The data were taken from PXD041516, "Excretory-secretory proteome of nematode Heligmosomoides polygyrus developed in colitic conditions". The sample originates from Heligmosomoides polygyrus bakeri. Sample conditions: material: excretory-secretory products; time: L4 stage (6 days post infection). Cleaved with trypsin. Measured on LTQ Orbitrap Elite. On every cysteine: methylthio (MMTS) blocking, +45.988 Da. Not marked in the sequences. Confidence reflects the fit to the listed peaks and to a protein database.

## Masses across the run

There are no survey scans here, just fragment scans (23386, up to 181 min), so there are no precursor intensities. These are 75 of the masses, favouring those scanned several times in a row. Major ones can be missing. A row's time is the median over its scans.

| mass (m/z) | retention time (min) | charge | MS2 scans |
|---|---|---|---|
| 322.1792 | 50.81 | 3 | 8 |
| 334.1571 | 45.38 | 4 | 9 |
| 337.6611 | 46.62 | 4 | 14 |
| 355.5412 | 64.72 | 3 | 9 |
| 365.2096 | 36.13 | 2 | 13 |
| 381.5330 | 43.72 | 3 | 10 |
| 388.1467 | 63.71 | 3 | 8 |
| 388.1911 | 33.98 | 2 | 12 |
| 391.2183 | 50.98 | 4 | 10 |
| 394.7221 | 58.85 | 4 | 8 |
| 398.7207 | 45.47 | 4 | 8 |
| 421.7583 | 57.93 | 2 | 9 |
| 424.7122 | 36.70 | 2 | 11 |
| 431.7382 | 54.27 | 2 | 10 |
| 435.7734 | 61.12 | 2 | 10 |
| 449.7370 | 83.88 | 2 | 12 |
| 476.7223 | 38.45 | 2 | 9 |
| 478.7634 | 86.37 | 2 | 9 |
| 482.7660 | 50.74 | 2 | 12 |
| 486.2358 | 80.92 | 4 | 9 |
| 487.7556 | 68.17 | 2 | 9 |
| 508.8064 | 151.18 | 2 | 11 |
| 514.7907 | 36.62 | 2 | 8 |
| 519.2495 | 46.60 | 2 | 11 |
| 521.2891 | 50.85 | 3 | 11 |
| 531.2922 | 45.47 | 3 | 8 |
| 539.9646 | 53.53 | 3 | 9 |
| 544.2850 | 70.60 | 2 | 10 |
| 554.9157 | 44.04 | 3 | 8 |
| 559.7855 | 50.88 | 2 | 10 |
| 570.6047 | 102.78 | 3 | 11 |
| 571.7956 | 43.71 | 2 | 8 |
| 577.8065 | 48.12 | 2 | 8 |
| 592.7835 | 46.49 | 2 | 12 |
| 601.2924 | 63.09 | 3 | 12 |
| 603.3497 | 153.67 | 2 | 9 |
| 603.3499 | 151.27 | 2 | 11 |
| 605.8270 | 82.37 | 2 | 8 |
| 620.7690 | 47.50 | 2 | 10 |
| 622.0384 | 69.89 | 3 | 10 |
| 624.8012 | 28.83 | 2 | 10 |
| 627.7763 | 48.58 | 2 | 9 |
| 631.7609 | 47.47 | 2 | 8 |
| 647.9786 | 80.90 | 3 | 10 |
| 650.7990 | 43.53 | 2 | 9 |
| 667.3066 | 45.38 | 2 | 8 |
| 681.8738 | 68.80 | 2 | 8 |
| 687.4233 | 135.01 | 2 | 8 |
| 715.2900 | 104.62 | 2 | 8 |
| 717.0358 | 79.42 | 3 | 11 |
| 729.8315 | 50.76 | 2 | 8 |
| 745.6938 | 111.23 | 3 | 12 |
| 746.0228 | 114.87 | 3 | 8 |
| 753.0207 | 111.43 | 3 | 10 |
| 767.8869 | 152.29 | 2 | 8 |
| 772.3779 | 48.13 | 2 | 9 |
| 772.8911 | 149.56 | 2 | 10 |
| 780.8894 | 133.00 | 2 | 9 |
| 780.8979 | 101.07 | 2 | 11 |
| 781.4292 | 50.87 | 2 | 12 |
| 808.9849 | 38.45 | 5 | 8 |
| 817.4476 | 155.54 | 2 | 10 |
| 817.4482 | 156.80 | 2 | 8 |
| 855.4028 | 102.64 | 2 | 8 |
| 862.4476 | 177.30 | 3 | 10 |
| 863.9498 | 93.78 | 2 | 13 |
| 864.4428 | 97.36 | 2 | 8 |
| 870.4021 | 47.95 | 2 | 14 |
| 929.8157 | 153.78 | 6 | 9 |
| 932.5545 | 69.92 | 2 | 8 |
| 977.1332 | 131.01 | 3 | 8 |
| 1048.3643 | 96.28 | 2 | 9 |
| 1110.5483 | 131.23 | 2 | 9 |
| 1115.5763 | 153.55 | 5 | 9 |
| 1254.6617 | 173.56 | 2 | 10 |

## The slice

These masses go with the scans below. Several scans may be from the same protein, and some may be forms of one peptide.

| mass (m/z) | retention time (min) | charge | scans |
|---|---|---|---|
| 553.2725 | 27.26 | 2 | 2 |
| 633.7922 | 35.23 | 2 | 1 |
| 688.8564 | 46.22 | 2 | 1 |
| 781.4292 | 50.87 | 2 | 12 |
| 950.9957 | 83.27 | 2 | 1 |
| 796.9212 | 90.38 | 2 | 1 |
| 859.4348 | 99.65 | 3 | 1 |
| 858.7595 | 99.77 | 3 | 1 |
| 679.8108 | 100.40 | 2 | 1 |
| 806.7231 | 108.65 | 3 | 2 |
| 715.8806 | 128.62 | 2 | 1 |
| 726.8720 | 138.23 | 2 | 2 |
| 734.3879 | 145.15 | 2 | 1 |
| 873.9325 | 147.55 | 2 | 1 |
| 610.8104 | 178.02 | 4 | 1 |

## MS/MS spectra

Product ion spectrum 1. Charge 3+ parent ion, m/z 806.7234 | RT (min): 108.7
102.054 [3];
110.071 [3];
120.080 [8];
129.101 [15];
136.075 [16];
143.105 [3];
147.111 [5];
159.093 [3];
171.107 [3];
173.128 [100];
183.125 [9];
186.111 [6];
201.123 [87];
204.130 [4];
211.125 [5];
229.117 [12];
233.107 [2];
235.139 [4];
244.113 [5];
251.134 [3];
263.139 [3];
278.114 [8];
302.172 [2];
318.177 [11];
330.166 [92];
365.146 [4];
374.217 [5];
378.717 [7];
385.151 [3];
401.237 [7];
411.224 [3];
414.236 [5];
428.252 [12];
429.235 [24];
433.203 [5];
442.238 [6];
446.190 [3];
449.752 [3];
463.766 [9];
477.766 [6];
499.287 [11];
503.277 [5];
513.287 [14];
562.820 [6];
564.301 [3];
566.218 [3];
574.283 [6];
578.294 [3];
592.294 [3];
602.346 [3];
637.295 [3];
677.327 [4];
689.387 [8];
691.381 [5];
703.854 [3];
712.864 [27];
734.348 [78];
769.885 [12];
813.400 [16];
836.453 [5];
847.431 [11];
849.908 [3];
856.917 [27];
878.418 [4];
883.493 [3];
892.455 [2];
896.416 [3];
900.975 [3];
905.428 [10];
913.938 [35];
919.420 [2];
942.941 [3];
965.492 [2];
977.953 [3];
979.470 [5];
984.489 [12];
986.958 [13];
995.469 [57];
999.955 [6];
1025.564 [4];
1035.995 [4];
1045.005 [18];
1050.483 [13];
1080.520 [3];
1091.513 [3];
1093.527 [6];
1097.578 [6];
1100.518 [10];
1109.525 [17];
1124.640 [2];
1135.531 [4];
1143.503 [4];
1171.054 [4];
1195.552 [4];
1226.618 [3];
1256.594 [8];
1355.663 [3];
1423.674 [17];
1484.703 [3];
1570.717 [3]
Sequences that fit:
#1 SIEVYNSSNPTEIHIPGFDNGK - confident
Protein: Galectin (HPBE_LOCUS24839, A0A183GQ70)
Fragment matches:
173.128	a2
330.166	b3
201.123	b2
734.348	y7
995.469	y18^2+
913.938	y17^2+
712.864	y13^2+
856.917	y16^2+
429.235	b4
1045.005	y19^2+
1109.525	y20^2+
813.400	y15^2+
136.075	imm Y
986.958	y18-NH3^2+
229.117	internal EV
769.885	y14^2+
984.489	y9
318.177	y3
847.431	y8
905.428	y17-NH3^2+
1100.518	y20-H2O^2+
120.080	imm F
278.114	internal YN
401.237	a4
574.283	b5-H2O
1097.578	y10
147.111	y1
691.381	internal PTEIHI
433.203	y4
1035.995	y19-H2O^2+
365.146	internal YNS
102.054	imm E
263.139	internal VY
592.294	b5
110.071	imm H
564.301	a5
703.854	y13-H2O^2+
1226.618	y11
637.295	y6
578.294	internal PTEIH
411.224	b4-H2O
302.172	a3

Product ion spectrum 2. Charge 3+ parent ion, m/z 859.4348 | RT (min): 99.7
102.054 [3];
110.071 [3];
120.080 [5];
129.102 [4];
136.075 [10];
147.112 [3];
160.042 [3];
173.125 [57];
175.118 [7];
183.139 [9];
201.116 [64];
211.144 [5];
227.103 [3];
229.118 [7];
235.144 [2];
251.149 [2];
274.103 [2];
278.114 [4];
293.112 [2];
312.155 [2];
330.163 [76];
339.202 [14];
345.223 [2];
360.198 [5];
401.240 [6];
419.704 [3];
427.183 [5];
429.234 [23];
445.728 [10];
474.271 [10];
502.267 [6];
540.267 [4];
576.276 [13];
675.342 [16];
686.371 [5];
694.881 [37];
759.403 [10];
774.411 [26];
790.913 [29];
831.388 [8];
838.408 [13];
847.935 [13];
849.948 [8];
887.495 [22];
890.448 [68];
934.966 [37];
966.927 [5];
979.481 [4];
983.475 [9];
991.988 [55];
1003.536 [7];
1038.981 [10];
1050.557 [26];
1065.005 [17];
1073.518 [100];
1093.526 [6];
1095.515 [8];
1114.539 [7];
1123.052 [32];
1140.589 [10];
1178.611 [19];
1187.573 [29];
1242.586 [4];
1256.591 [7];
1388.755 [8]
Sequences that fit:
#1 SIEVYNSSNPTEIHIPGFDNGKR at M+2 - fairly confident
Protein: Galectin (HPBE_LOCUS24839, A0A183GQ70)
Fragment matches:
1073.518	y19^2+
330.163	b3
890.448	y8
991.988	y18^2+
934.966	y17^2+
1123.052	y20^2+
1187.573	y21^2+
790.913	y14^2+
429.234	b4
1065.005	y19-NH3^2+
847.935	y15^2+
445.728	y8^2+
1140.589	y10
136.075	imm Y
983.475	y18-NH3^2+
175.118	y1
229.118	internal EV
1003.536	y9
1114.539	y20-NH3^2+
502.267	y9^2+
401.240	a4
120.080	imm F
211.144	internal IP
278.114	internal YN
102.054	imm E
110.071	imm H
251.149	internal IH
312.155	b3-H2O

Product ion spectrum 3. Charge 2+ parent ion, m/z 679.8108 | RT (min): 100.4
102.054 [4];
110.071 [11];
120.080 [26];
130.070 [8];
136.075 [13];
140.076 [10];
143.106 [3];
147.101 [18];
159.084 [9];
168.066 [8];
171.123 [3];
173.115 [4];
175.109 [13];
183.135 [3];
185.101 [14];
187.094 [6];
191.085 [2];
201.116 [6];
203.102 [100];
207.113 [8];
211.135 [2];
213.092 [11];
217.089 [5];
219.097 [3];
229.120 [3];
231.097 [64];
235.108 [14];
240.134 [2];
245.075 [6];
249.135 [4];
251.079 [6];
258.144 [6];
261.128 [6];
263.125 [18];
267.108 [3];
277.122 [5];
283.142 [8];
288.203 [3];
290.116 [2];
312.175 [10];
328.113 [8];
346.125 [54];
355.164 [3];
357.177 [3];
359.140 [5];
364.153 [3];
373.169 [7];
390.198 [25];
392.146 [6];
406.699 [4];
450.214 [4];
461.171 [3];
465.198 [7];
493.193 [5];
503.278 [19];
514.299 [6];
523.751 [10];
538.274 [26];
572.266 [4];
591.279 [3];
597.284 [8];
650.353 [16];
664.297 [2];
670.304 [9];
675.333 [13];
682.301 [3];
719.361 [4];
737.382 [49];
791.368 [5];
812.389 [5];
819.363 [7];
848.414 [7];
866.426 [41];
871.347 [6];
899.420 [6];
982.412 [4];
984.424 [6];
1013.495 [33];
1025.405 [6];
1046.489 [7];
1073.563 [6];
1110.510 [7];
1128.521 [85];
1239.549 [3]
Sequences that fit:
#1 TEDFESFLNEK - confident
Protein: Large ribosomal subunit protein eL22 (HPBE_LOCUS25073, A0A183GQV4)
Fragment matches:
203.102	a2
1128.521	y9
231.097	b2
346.125	b3
737.382	y6
866.426	y7
1013.495	y8
120.080	imm F
390.198	y3
503.278	y4
650.353	y5
235.108	internal SF
207.113	internal SF-CO
328.113	b3-H2O
465.198	a4
1110.510	y9-H2O
848.414	y7-H2O
373.169	y3-NH3
392.146	internal EDF
245.075	internal ED
258.144	y2-H2O
493.193	b4
102.054	imm E
364.153	internal FES
1239.549	y10-H2O
357.177	internal LNE

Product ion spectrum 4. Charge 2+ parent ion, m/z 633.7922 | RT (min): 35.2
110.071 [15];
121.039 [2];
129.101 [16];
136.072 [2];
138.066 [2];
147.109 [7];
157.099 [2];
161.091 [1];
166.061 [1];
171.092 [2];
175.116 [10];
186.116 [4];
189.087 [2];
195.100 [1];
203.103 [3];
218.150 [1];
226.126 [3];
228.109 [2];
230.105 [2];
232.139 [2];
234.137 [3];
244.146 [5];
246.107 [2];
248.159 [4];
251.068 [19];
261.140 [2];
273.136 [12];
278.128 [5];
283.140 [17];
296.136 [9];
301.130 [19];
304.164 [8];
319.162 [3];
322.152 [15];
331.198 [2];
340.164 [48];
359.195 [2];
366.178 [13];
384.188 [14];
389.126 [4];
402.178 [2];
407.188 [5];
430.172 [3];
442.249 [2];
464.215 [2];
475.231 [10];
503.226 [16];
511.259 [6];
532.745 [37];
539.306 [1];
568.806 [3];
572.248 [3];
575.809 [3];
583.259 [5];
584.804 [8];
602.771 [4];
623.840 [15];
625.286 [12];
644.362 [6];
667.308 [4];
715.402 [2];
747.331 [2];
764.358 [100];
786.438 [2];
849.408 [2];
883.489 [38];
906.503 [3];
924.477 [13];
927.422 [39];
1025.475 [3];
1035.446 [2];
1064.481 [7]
Sequences that fit:
#1 TTHYPYAEER - confident
Protein: Beta-glucuronidase (HPBE_LOCUS13996, A0A183FZ52)
Fragment matches:
764.358	y6
340.164	b3
927.422	y7
532.745	y8^2+
301.130	internal HY
503.226	b4
110.071	imm H
322.152	b3-H2O
273.136	internal HY-CO
475.231	a4
304.164	y2
1064.481	y8
667.308	y5
203.103	b2
464.215	y7^2+
402.178	internal THY
747.331	y6-NH3

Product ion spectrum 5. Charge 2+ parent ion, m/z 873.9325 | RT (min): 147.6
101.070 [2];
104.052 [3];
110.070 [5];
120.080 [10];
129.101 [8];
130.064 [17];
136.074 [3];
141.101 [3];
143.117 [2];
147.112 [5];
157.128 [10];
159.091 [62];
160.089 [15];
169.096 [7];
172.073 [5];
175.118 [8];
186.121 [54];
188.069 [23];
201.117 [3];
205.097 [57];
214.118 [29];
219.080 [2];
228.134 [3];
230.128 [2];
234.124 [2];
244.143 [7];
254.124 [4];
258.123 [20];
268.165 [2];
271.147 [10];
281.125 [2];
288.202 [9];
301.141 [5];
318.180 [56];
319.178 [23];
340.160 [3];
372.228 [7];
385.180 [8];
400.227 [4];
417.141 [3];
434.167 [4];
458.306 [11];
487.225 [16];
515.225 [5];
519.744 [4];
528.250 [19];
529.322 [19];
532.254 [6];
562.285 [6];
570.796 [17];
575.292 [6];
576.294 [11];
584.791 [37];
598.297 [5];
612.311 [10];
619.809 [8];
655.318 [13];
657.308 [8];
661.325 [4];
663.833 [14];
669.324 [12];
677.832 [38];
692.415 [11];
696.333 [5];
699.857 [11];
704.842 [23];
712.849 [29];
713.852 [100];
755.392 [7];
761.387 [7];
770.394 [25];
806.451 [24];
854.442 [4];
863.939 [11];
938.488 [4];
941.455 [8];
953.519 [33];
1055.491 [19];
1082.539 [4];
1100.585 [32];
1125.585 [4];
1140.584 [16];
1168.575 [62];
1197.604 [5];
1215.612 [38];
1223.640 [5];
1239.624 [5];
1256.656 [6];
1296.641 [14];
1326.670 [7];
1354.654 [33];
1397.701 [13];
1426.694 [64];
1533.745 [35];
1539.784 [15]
Sequences that fit:
#1 NVGNFDFFNYAGILR - confident
Protein: Beta-glucuronidase (HPBE_LOCUS13996, A0A183FZ52)
Fragment matches:
186.121	a2
1215.612	y10
1533.745	y13
953.519	y8
1100.585	y9
214.118	b2
806.451	y7
458.306	y4
120.080	imm F
288.202	y2
175.118	y1
385.180	b4
532.254	b5
1197.604	y10-H2O
515.225	b5-NH3
434.167	internal GNFD
136.074	imm Y

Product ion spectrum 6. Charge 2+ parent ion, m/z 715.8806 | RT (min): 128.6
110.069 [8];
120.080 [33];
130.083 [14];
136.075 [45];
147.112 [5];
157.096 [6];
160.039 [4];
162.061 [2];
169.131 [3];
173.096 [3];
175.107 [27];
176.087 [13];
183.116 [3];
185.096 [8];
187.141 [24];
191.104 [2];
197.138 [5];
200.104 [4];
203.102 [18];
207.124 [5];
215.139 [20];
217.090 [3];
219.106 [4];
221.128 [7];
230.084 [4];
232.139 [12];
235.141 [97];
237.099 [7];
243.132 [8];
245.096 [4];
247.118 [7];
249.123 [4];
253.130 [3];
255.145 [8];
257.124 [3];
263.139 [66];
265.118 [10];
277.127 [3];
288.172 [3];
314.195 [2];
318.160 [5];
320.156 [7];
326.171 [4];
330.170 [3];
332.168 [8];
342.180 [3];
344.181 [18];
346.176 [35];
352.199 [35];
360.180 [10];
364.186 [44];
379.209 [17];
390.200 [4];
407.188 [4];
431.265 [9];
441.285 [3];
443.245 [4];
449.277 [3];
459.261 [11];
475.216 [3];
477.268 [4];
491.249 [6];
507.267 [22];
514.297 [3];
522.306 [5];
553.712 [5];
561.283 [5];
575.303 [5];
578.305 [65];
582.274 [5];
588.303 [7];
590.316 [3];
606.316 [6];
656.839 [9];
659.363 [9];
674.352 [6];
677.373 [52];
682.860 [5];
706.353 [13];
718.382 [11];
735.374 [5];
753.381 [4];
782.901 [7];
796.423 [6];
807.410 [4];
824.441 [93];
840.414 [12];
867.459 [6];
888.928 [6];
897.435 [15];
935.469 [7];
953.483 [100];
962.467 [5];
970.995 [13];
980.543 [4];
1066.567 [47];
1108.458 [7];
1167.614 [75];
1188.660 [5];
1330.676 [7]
Sequences that fit:
#1 VYTLEFVAQFGR at M+1 - confident
Protein: Galectin (HPBE_LOCUS24839, A0A183GQ70)
Fragment matches:
953.483	y8
235.141	a2
824.441	y7
1167.614	y10
263.139	b2
578.305	y5
677.373	y6
1066.567	y9
136.075	imm Y
364.186	b3
346.176	b3-H2O
120.080	imm F
507.267	y4
215.139	internal TL
344.181	internal TLE
379.209	y3
232.139	y2
459.261	b4-H2O
265.118	internal YT
656.839	y11-H2O^2+
243.132	internal LE
588.303	b5-H2O
935.469	y8-H2O
1330.676	y11
606.316	b5
491.249	internal TLEF
735.374	b6-H2O
575.303	y10-H2O^2+
561.283	y5-NH3
200.104	internal AQ
390.200	internal LEF
477.268	b4
326.171	internal TLE-H2O
753.381	b6
807.410	y7-NH3
449.277	a4

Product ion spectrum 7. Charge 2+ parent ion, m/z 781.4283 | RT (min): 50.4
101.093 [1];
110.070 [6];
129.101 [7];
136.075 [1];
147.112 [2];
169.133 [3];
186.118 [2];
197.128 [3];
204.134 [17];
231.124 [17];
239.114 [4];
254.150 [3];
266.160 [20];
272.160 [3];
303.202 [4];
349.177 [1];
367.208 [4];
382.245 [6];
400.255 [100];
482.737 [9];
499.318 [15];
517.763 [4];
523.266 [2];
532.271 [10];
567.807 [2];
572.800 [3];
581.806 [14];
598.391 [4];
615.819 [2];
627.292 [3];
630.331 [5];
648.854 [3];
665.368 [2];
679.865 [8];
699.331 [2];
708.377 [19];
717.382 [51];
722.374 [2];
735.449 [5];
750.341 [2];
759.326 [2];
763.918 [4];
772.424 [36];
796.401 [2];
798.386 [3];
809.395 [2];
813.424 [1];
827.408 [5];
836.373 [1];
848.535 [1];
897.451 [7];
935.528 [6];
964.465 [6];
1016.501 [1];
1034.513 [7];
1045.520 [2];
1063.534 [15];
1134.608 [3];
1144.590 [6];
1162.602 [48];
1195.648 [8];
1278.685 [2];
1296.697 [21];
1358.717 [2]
Sequences that fit: unknown

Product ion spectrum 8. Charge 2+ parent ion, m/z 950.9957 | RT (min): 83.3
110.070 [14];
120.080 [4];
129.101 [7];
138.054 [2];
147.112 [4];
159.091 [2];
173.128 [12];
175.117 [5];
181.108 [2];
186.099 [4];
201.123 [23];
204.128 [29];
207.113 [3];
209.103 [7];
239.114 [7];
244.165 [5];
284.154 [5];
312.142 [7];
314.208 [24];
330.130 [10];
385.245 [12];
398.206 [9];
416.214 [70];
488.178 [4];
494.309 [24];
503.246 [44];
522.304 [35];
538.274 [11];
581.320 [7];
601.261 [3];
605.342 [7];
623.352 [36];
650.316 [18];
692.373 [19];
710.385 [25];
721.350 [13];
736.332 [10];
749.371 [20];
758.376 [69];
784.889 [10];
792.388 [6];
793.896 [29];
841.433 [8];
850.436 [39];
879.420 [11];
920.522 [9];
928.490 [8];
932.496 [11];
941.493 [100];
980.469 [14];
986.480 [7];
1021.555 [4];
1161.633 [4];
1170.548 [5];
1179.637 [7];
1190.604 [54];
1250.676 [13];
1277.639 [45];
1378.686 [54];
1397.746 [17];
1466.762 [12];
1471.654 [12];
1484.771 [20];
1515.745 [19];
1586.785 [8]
Sequences that fit:
#1 TVLAHTSPITSAAFSPDGK at M+1 - confident
Protein: Actin-interacting protein 1 (A0A183FXD5)
Fragment matches:
941.493	parent-H2O^2+
416.214	y4
758.376	y15^2+
1190.604	y12
1378.686	y14
1277.639	y13
503.246	y5
850.436	y17^2+
623.352	b6
522.304	b5
793.896	y16^2+
710.385	b7
494.309	a5
314.208	b3
201.123	b2
749.371	y15-H2O^2+
1484.771	b15
692.373	b7-H2O
1515.745	y15
650.316	y6
1397.746	b14
110.070	imm H
980.469	y10
1250.676	b13
721.350	y7
1466.762	b15-H2O
385.245	b4
173.128	a2
879.420	y9
538.274	y11-H2O^2+
784.889	y16-H2O^2+
398.206	y4-H2O
920.522	b9
841.433	y17-H2O^2+
1586.785	y16
605.342	b6-H2O
239.114	internal HT
1179.637	b12
129.101	y1-H2O
209.103	internal AH
581.320	b12-H2O^2+
792.388	y8
1161.633	b12-H2O
120.080	imm F
147.112	y1
181.108	internal AH-CO

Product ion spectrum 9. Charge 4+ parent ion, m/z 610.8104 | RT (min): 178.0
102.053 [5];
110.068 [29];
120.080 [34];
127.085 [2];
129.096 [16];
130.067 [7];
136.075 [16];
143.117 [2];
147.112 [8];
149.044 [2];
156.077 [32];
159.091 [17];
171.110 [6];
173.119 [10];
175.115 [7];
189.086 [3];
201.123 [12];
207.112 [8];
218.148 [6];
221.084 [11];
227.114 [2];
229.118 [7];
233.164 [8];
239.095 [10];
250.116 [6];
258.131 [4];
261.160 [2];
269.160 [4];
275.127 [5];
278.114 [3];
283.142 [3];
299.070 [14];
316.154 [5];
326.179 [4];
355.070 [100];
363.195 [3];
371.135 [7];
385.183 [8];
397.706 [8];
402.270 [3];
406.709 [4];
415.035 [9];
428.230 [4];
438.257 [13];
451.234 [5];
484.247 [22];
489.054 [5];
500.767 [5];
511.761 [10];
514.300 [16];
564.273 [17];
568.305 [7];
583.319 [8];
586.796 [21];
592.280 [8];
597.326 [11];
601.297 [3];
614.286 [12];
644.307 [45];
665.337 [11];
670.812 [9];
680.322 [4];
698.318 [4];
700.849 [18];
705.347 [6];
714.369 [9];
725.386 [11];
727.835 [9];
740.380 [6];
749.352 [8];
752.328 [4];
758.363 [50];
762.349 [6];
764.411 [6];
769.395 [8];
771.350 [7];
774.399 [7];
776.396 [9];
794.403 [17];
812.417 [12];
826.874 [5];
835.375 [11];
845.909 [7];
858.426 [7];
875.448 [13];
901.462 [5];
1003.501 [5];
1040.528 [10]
Sequences that fit:
#1 LPGSEIQSIDIDGDVHVHSATLH - confident
Protein: Galectin (HPBE_LOCUS24839, A0A183GQ70)
Fragment matches:
758.363	y14^2+
644.307	y12^2+
156.077	y1
110.068	imm H
484.247	b5
586.796	y11^2+
700.849	y13^2+
794.403	b8-H2O
812.417	b8
597.326	b6
665.337	y6
725.386	b7
1040.528	b10
749.352	y14-H2O^2+
858.426	y16^2+
764.411	y7
500.767	y9^2+
901.462	y8
451.234	y8^2+
269.160	y2

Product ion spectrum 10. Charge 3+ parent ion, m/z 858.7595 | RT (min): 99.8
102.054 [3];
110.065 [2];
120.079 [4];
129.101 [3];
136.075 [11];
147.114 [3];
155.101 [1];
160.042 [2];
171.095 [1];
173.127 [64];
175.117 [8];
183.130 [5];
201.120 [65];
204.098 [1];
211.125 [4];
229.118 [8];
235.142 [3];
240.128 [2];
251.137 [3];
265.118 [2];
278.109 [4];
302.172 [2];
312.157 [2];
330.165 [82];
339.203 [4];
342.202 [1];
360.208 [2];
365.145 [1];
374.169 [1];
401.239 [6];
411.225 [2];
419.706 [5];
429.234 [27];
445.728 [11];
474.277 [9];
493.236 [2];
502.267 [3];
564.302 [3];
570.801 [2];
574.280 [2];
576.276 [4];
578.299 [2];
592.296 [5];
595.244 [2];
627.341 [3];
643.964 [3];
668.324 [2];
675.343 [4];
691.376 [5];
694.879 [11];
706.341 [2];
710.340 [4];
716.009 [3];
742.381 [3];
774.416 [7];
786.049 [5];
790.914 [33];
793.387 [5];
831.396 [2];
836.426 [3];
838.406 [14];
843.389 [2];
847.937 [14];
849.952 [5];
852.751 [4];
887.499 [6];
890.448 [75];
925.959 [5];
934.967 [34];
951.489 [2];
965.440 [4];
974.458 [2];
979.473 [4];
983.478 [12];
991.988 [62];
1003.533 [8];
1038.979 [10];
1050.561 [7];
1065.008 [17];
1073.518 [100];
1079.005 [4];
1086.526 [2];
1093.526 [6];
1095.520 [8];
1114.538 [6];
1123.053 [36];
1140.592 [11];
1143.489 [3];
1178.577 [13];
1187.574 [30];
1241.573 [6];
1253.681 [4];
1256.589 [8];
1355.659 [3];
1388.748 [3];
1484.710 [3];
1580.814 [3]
Compared with scan 1, the neutral mass is about 156.11 Da heavier. The peaks in common include that scan's b2, b3, b4 and b5. Shifted by that mass: that scan's y3 to 474.277 (y4 here), y7 to 890.448 (y8 here), y8 to 1003.533 (y9 here), y9 to 1140.592 (y10 here), y10 to 1253.681 (y11 here).
Sequences that fit:
#1 SIEVYNSSNPTEIHIPGFDNGKR - confident
Protein: Galectin (HPBE_LOCUS24839, A0A183GQ70)
Fragment matches:
1073.518	y19^2+
330.165	b3
890.448	y8
201.120	b2
173.127	a2
991.988	y18^2+
1123.053	y20^2+
934.967	y17^2+
790.914	y14^2+
1187.574	y21^2+
429.234	b4
1065.008	y19-NH3^2+
847.937	y15^2+
1178.577	y21-H2O^2+
983.478	y18-NH3^2+
1140.592	y10
445.728	y8^2+
136.075	imm Y
474.277	y4
229.118	internal EV
1003.533	y9
175.117	y1
401.239	a4
1114.538	y20-NH3^2+
691.376	internal PTEIHI
592.296	b5
925.959	y17-H2O^2+
120.079	imm F
1253.681	y11
852.751	parent-H2O^3+
564.302	a5
1580.814	y14
742.381	y13^2+
502.267	y9^2+
102.054	imm E
627.341	y11^2+
312.157	b3-H2O
411.225	b4-H2O
570.801	y10^2+
706.341	b6
302.172	a3
342.202	internal IEV
365.145	internal YNS

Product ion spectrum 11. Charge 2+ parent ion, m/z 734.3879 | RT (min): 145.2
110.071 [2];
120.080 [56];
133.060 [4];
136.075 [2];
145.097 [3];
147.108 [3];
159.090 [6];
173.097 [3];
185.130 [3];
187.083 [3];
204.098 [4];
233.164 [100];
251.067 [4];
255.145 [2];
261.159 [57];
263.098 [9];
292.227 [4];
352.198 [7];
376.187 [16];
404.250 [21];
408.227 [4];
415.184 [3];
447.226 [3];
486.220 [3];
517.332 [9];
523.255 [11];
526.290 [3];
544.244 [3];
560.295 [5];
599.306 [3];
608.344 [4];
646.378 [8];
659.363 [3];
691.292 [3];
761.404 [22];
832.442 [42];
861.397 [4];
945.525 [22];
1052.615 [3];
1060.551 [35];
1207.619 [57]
Sequences that fit:
#1 FLFDLADEIGISK - confident
Protein: M20_dimer domain-containing protein (HPBE_LOCUS10515, A0A183FRN9)
Fragment matches:
233.164	a2
261.159	b2
1207.619	y11
120.080	imm F
832.442	y8
1060.551	y10
761.404	y7
945.525	y9
404.250	y4
376.187	internal LFD
523.255	b4
517.332	y5
646.378	y6
408.227	b3
415.184	internal DLAD
185.130	internal LA
447.226	internal FDLA

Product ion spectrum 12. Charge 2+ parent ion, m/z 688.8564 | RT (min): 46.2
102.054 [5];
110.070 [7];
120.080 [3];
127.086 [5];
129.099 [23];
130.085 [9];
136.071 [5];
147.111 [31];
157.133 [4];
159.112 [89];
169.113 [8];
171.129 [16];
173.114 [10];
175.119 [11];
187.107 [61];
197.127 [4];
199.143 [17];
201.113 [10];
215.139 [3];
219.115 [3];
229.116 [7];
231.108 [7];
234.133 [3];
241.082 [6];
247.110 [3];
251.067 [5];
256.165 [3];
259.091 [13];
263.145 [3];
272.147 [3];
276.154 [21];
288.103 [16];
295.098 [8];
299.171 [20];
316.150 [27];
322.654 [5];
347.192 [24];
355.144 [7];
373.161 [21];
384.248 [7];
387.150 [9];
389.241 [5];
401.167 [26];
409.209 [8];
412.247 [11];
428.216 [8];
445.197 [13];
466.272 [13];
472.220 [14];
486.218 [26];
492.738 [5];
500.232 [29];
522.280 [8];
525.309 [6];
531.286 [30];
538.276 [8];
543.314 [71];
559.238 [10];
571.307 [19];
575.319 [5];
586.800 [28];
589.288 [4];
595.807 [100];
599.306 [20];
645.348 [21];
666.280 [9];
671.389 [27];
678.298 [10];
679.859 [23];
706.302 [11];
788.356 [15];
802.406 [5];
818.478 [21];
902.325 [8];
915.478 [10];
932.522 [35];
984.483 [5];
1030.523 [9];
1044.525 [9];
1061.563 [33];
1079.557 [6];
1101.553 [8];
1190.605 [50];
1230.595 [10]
Sequences that fit:
#1 SVEENFKPVAEK - confident
Protein: Actin-interacting protein 1 (A0A183FXD5)
Fragment matches:
595.807	y10^2+
159.112	a2
543.314	y5
187.107	b2
1190.605	y10
932.522	y8
1061.563	y9
147.111	y1
531.286	y9^2+
586.800	y10-H2O^2+
316.150	b3
347.192	y3
679.859	parent-H2O^2+
645.348	y11^2+
276.154	y2
818.478	y7
445.197	b4
259.091	internal EE
706.302	b6
559.238	b5
1230.595	b11
130.085	y1-NH3
1044.525	y9-NH3
1030.523	b9
1101.553	b10
522.280	y9-H2O^2+
525.309	y5-H2O
241.082	internal EE-H2O
102.054	imm E
197.127	internal PV
120.080	imm F

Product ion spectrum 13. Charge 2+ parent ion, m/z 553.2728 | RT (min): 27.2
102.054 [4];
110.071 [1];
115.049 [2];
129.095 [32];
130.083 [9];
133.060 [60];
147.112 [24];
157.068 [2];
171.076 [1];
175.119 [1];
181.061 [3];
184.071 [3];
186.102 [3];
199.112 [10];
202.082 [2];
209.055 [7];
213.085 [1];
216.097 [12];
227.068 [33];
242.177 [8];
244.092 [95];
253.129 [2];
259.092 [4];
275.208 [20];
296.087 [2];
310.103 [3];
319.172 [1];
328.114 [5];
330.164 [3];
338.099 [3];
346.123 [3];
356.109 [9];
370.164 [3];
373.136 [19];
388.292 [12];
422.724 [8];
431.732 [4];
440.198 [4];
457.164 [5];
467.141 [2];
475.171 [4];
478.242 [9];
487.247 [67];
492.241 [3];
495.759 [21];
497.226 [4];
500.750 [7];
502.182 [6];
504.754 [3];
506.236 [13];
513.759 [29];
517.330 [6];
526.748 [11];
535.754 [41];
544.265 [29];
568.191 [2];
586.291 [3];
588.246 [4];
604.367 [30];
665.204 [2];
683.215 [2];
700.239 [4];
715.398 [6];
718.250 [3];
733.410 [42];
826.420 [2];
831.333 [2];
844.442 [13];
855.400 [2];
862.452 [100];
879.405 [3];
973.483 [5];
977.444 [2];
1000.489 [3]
Sequences that fit:
#1 DQEESELKK - confident
Protein: Secreted RxLR effector peptide protein (HPBE_LOCUS8977, A0A183FNB7)
Fragment matches:
862.452	y7
244.092	b2
487.247	y8-NH3^2+
733.410	y6
227.068	b2-NH3
604.367	y5
544.265	parent-H2O^2+
147.112	y1
495.759	y8^2+
275.208	y2
373.136	b3
844.442	y7-H2O
216.097	a2
388.292	y3
356.109	b3-NH3
422.724	y7-H2O^2+
502.182	b4
517.330	y4
715.398	y6-H2O
973.483	y8-NH3
328.114	internal EES-H2O
102.054	imm E
431.732	y7^2+
259.092	internal EE
475.171	internal EESE
700.239	b6-H2O
346.123	internal EES
330.164	internal SEL
718.250	b6
831.333	b7

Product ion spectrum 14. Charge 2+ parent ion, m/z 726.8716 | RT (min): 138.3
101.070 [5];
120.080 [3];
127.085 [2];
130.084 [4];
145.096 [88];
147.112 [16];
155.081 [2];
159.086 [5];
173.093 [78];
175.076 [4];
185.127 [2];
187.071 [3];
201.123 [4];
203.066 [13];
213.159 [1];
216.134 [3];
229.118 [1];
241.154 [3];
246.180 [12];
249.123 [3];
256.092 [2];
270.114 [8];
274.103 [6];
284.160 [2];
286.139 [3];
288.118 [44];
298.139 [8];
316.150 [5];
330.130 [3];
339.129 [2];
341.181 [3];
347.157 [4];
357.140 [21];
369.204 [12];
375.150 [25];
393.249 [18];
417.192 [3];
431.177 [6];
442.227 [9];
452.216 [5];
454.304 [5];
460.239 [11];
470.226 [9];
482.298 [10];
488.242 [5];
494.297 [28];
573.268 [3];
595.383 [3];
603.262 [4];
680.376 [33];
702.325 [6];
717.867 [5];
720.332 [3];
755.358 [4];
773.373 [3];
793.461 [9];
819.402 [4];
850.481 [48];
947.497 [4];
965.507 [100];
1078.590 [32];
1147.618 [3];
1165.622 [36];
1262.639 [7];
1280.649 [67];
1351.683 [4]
Sequences that fit:
#1 TADSLDGLWTFVK - confident
Protein: Beta-glucuronidase (HPBE_LOCUS13996, A0A183FZ52)
Fragment matches:
965.507	y8
145.096	a2
173.093	b2
1280.649	y11
850.481	y7
288.118	b3
1165.622	y10
680.376	y5
1078.590	y9
494.297	y4
375.150	b4
357.140	b4-H2O
393.249	y3
147.112	y1
203.066	internal DS
246.180	y2
470.226	b5-H2O
793.461	y6
298.139	internal DSL-H2O
1262.639	y11-H2O
274.103	internal ADS
431.177	internal DSLD
316.150	internal DSL
717.867	parent-H2O^2+
603.262	b6
347.157	a4
130.084	y1-NH3
1351.683	y12
201.123	internal SL
755.358	b8-H2O
947.497	y8-H2O
773.373	b8
120.080	imm F
187.071	internal AD
1147.618	y10-H2O
286.139	internal LDG
249.123	internal TF
256.092	internal ADS-H2O
155.081	b2-H2O
229.118	internal LD

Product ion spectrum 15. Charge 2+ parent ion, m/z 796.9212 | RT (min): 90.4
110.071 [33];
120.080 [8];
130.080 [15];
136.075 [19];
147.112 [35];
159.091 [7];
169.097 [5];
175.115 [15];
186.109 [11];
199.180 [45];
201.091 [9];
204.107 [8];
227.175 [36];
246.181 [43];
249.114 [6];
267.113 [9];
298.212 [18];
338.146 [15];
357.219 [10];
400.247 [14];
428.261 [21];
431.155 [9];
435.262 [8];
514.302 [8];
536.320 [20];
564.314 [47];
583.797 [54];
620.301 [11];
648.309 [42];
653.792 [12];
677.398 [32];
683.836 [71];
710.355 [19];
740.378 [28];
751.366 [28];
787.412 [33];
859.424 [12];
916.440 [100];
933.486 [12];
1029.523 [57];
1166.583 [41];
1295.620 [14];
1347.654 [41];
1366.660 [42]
Sequences that fit:
#1 IIAEHLGSFSYEVK - confident
Protein: Beta-glucuronidase (HPBE_LOCUS13996, A0A183FZ52)
Fragment matches:
916.440	y8
683.836	y12^2+
1029.523	y9
583.797	y10^2+
564.314	b5
199.180	a2
246.181	y2
648.309	y11^2+
1366.660	y12
1166.583	y10
1347.654	b12
227.175	b2
147.112	y1
110.071	imm H
677.398	b6
740.378	y13^2+
536.320	a5
136.075	imm Y
298.212	b3
338.146	internal AEH
1295.620	y11
859.424	y7
120.080	imm F

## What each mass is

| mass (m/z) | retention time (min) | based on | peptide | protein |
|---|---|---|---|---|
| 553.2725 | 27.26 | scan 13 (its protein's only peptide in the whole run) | DQEESELKK | Secreted RxLR effector peptide protein (A0A183FNB7) (rests on one peptide) |
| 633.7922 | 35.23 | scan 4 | TTHYPYAEER | Beta-glucuronidase (A0A183FZ52) |
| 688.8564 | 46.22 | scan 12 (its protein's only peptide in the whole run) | SVEENFKPVAEK | Actin-interacting protein 1 (A0A183FXD5) (rests on one peptide) |
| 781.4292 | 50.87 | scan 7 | unknown | - |
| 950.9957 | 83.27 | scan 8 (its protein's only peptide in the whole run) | TVLAHTSPITSAAFSPDGK at M+1 | Actin-interacting protein 1 (A0A183FXD5) (rests on one peptide) |
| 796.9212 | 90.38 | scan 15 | IIAEHLGSFSYEVK | Beta-glucuronidase (A0A183FZ52) |
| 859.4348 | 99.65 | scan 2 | SIEVYNSSNPTEIHIPGFDNGKR at M+2 | Galectin (A0A183GQ70) |
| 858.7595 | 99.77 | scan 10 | SIEVYNSSNPTEIHIPGFDNGKR | Galectin (A0A183GQ70) |
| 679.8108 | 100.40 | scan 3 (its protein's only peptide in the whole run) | TEDFESFLNEK | Large ribosomal subunit protein eL22 (A0A183GQV4) (rests on one peptide) |
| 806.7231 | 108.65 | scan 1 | SIEVYNSSNPTEIHIPGFDNGK | Galectin (A0A183GQ70) |
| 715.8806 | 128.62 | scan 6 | VYTLEFVAQFGR at M+1 | Galectin (A0A183GQ70) |
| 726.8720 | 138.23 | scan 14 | TADSLDGLWTFVK | Beta-glucuronidase (A0A183FZ52) |
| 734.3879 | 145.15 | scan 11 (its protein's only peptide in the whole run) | FLFDLADEIGISK | M20_dimer domain-containing protein (A0A183FRN9) (rests on one peptide) |
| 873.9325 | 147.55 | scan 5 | NVGNFDFFNYAGILR | Beta-glucuronidase (A0A183FZ52) |
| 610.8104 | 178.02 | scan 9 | LPGSEIQSIDIDGDVHVHSATLH | Galectin (A0A183GQ70) |

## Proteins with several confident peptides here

- Scans 1, 2, 6, 9 and 10: 4 peptides of Galectin (HPBE_LOCUS24839, A0A183GQ70). These scans cover residues 10-32, 76-87 and 104-126 of its 126 residues.
- Scans 4, 5, 14 and 15: 4 peptides of Beta-glucuronidase (HPBE_LOCUS13996, A0A183FZ52). These scans cover residues 28-40, 196-210, 227-240 and 372-381 of its 627 residues.
- Scans 8 and 12: 2 peptides of Actin-interacting protein 1 (A0A183FXD5). These scans cover residues 74-92 and 107-118 of its 200 residues.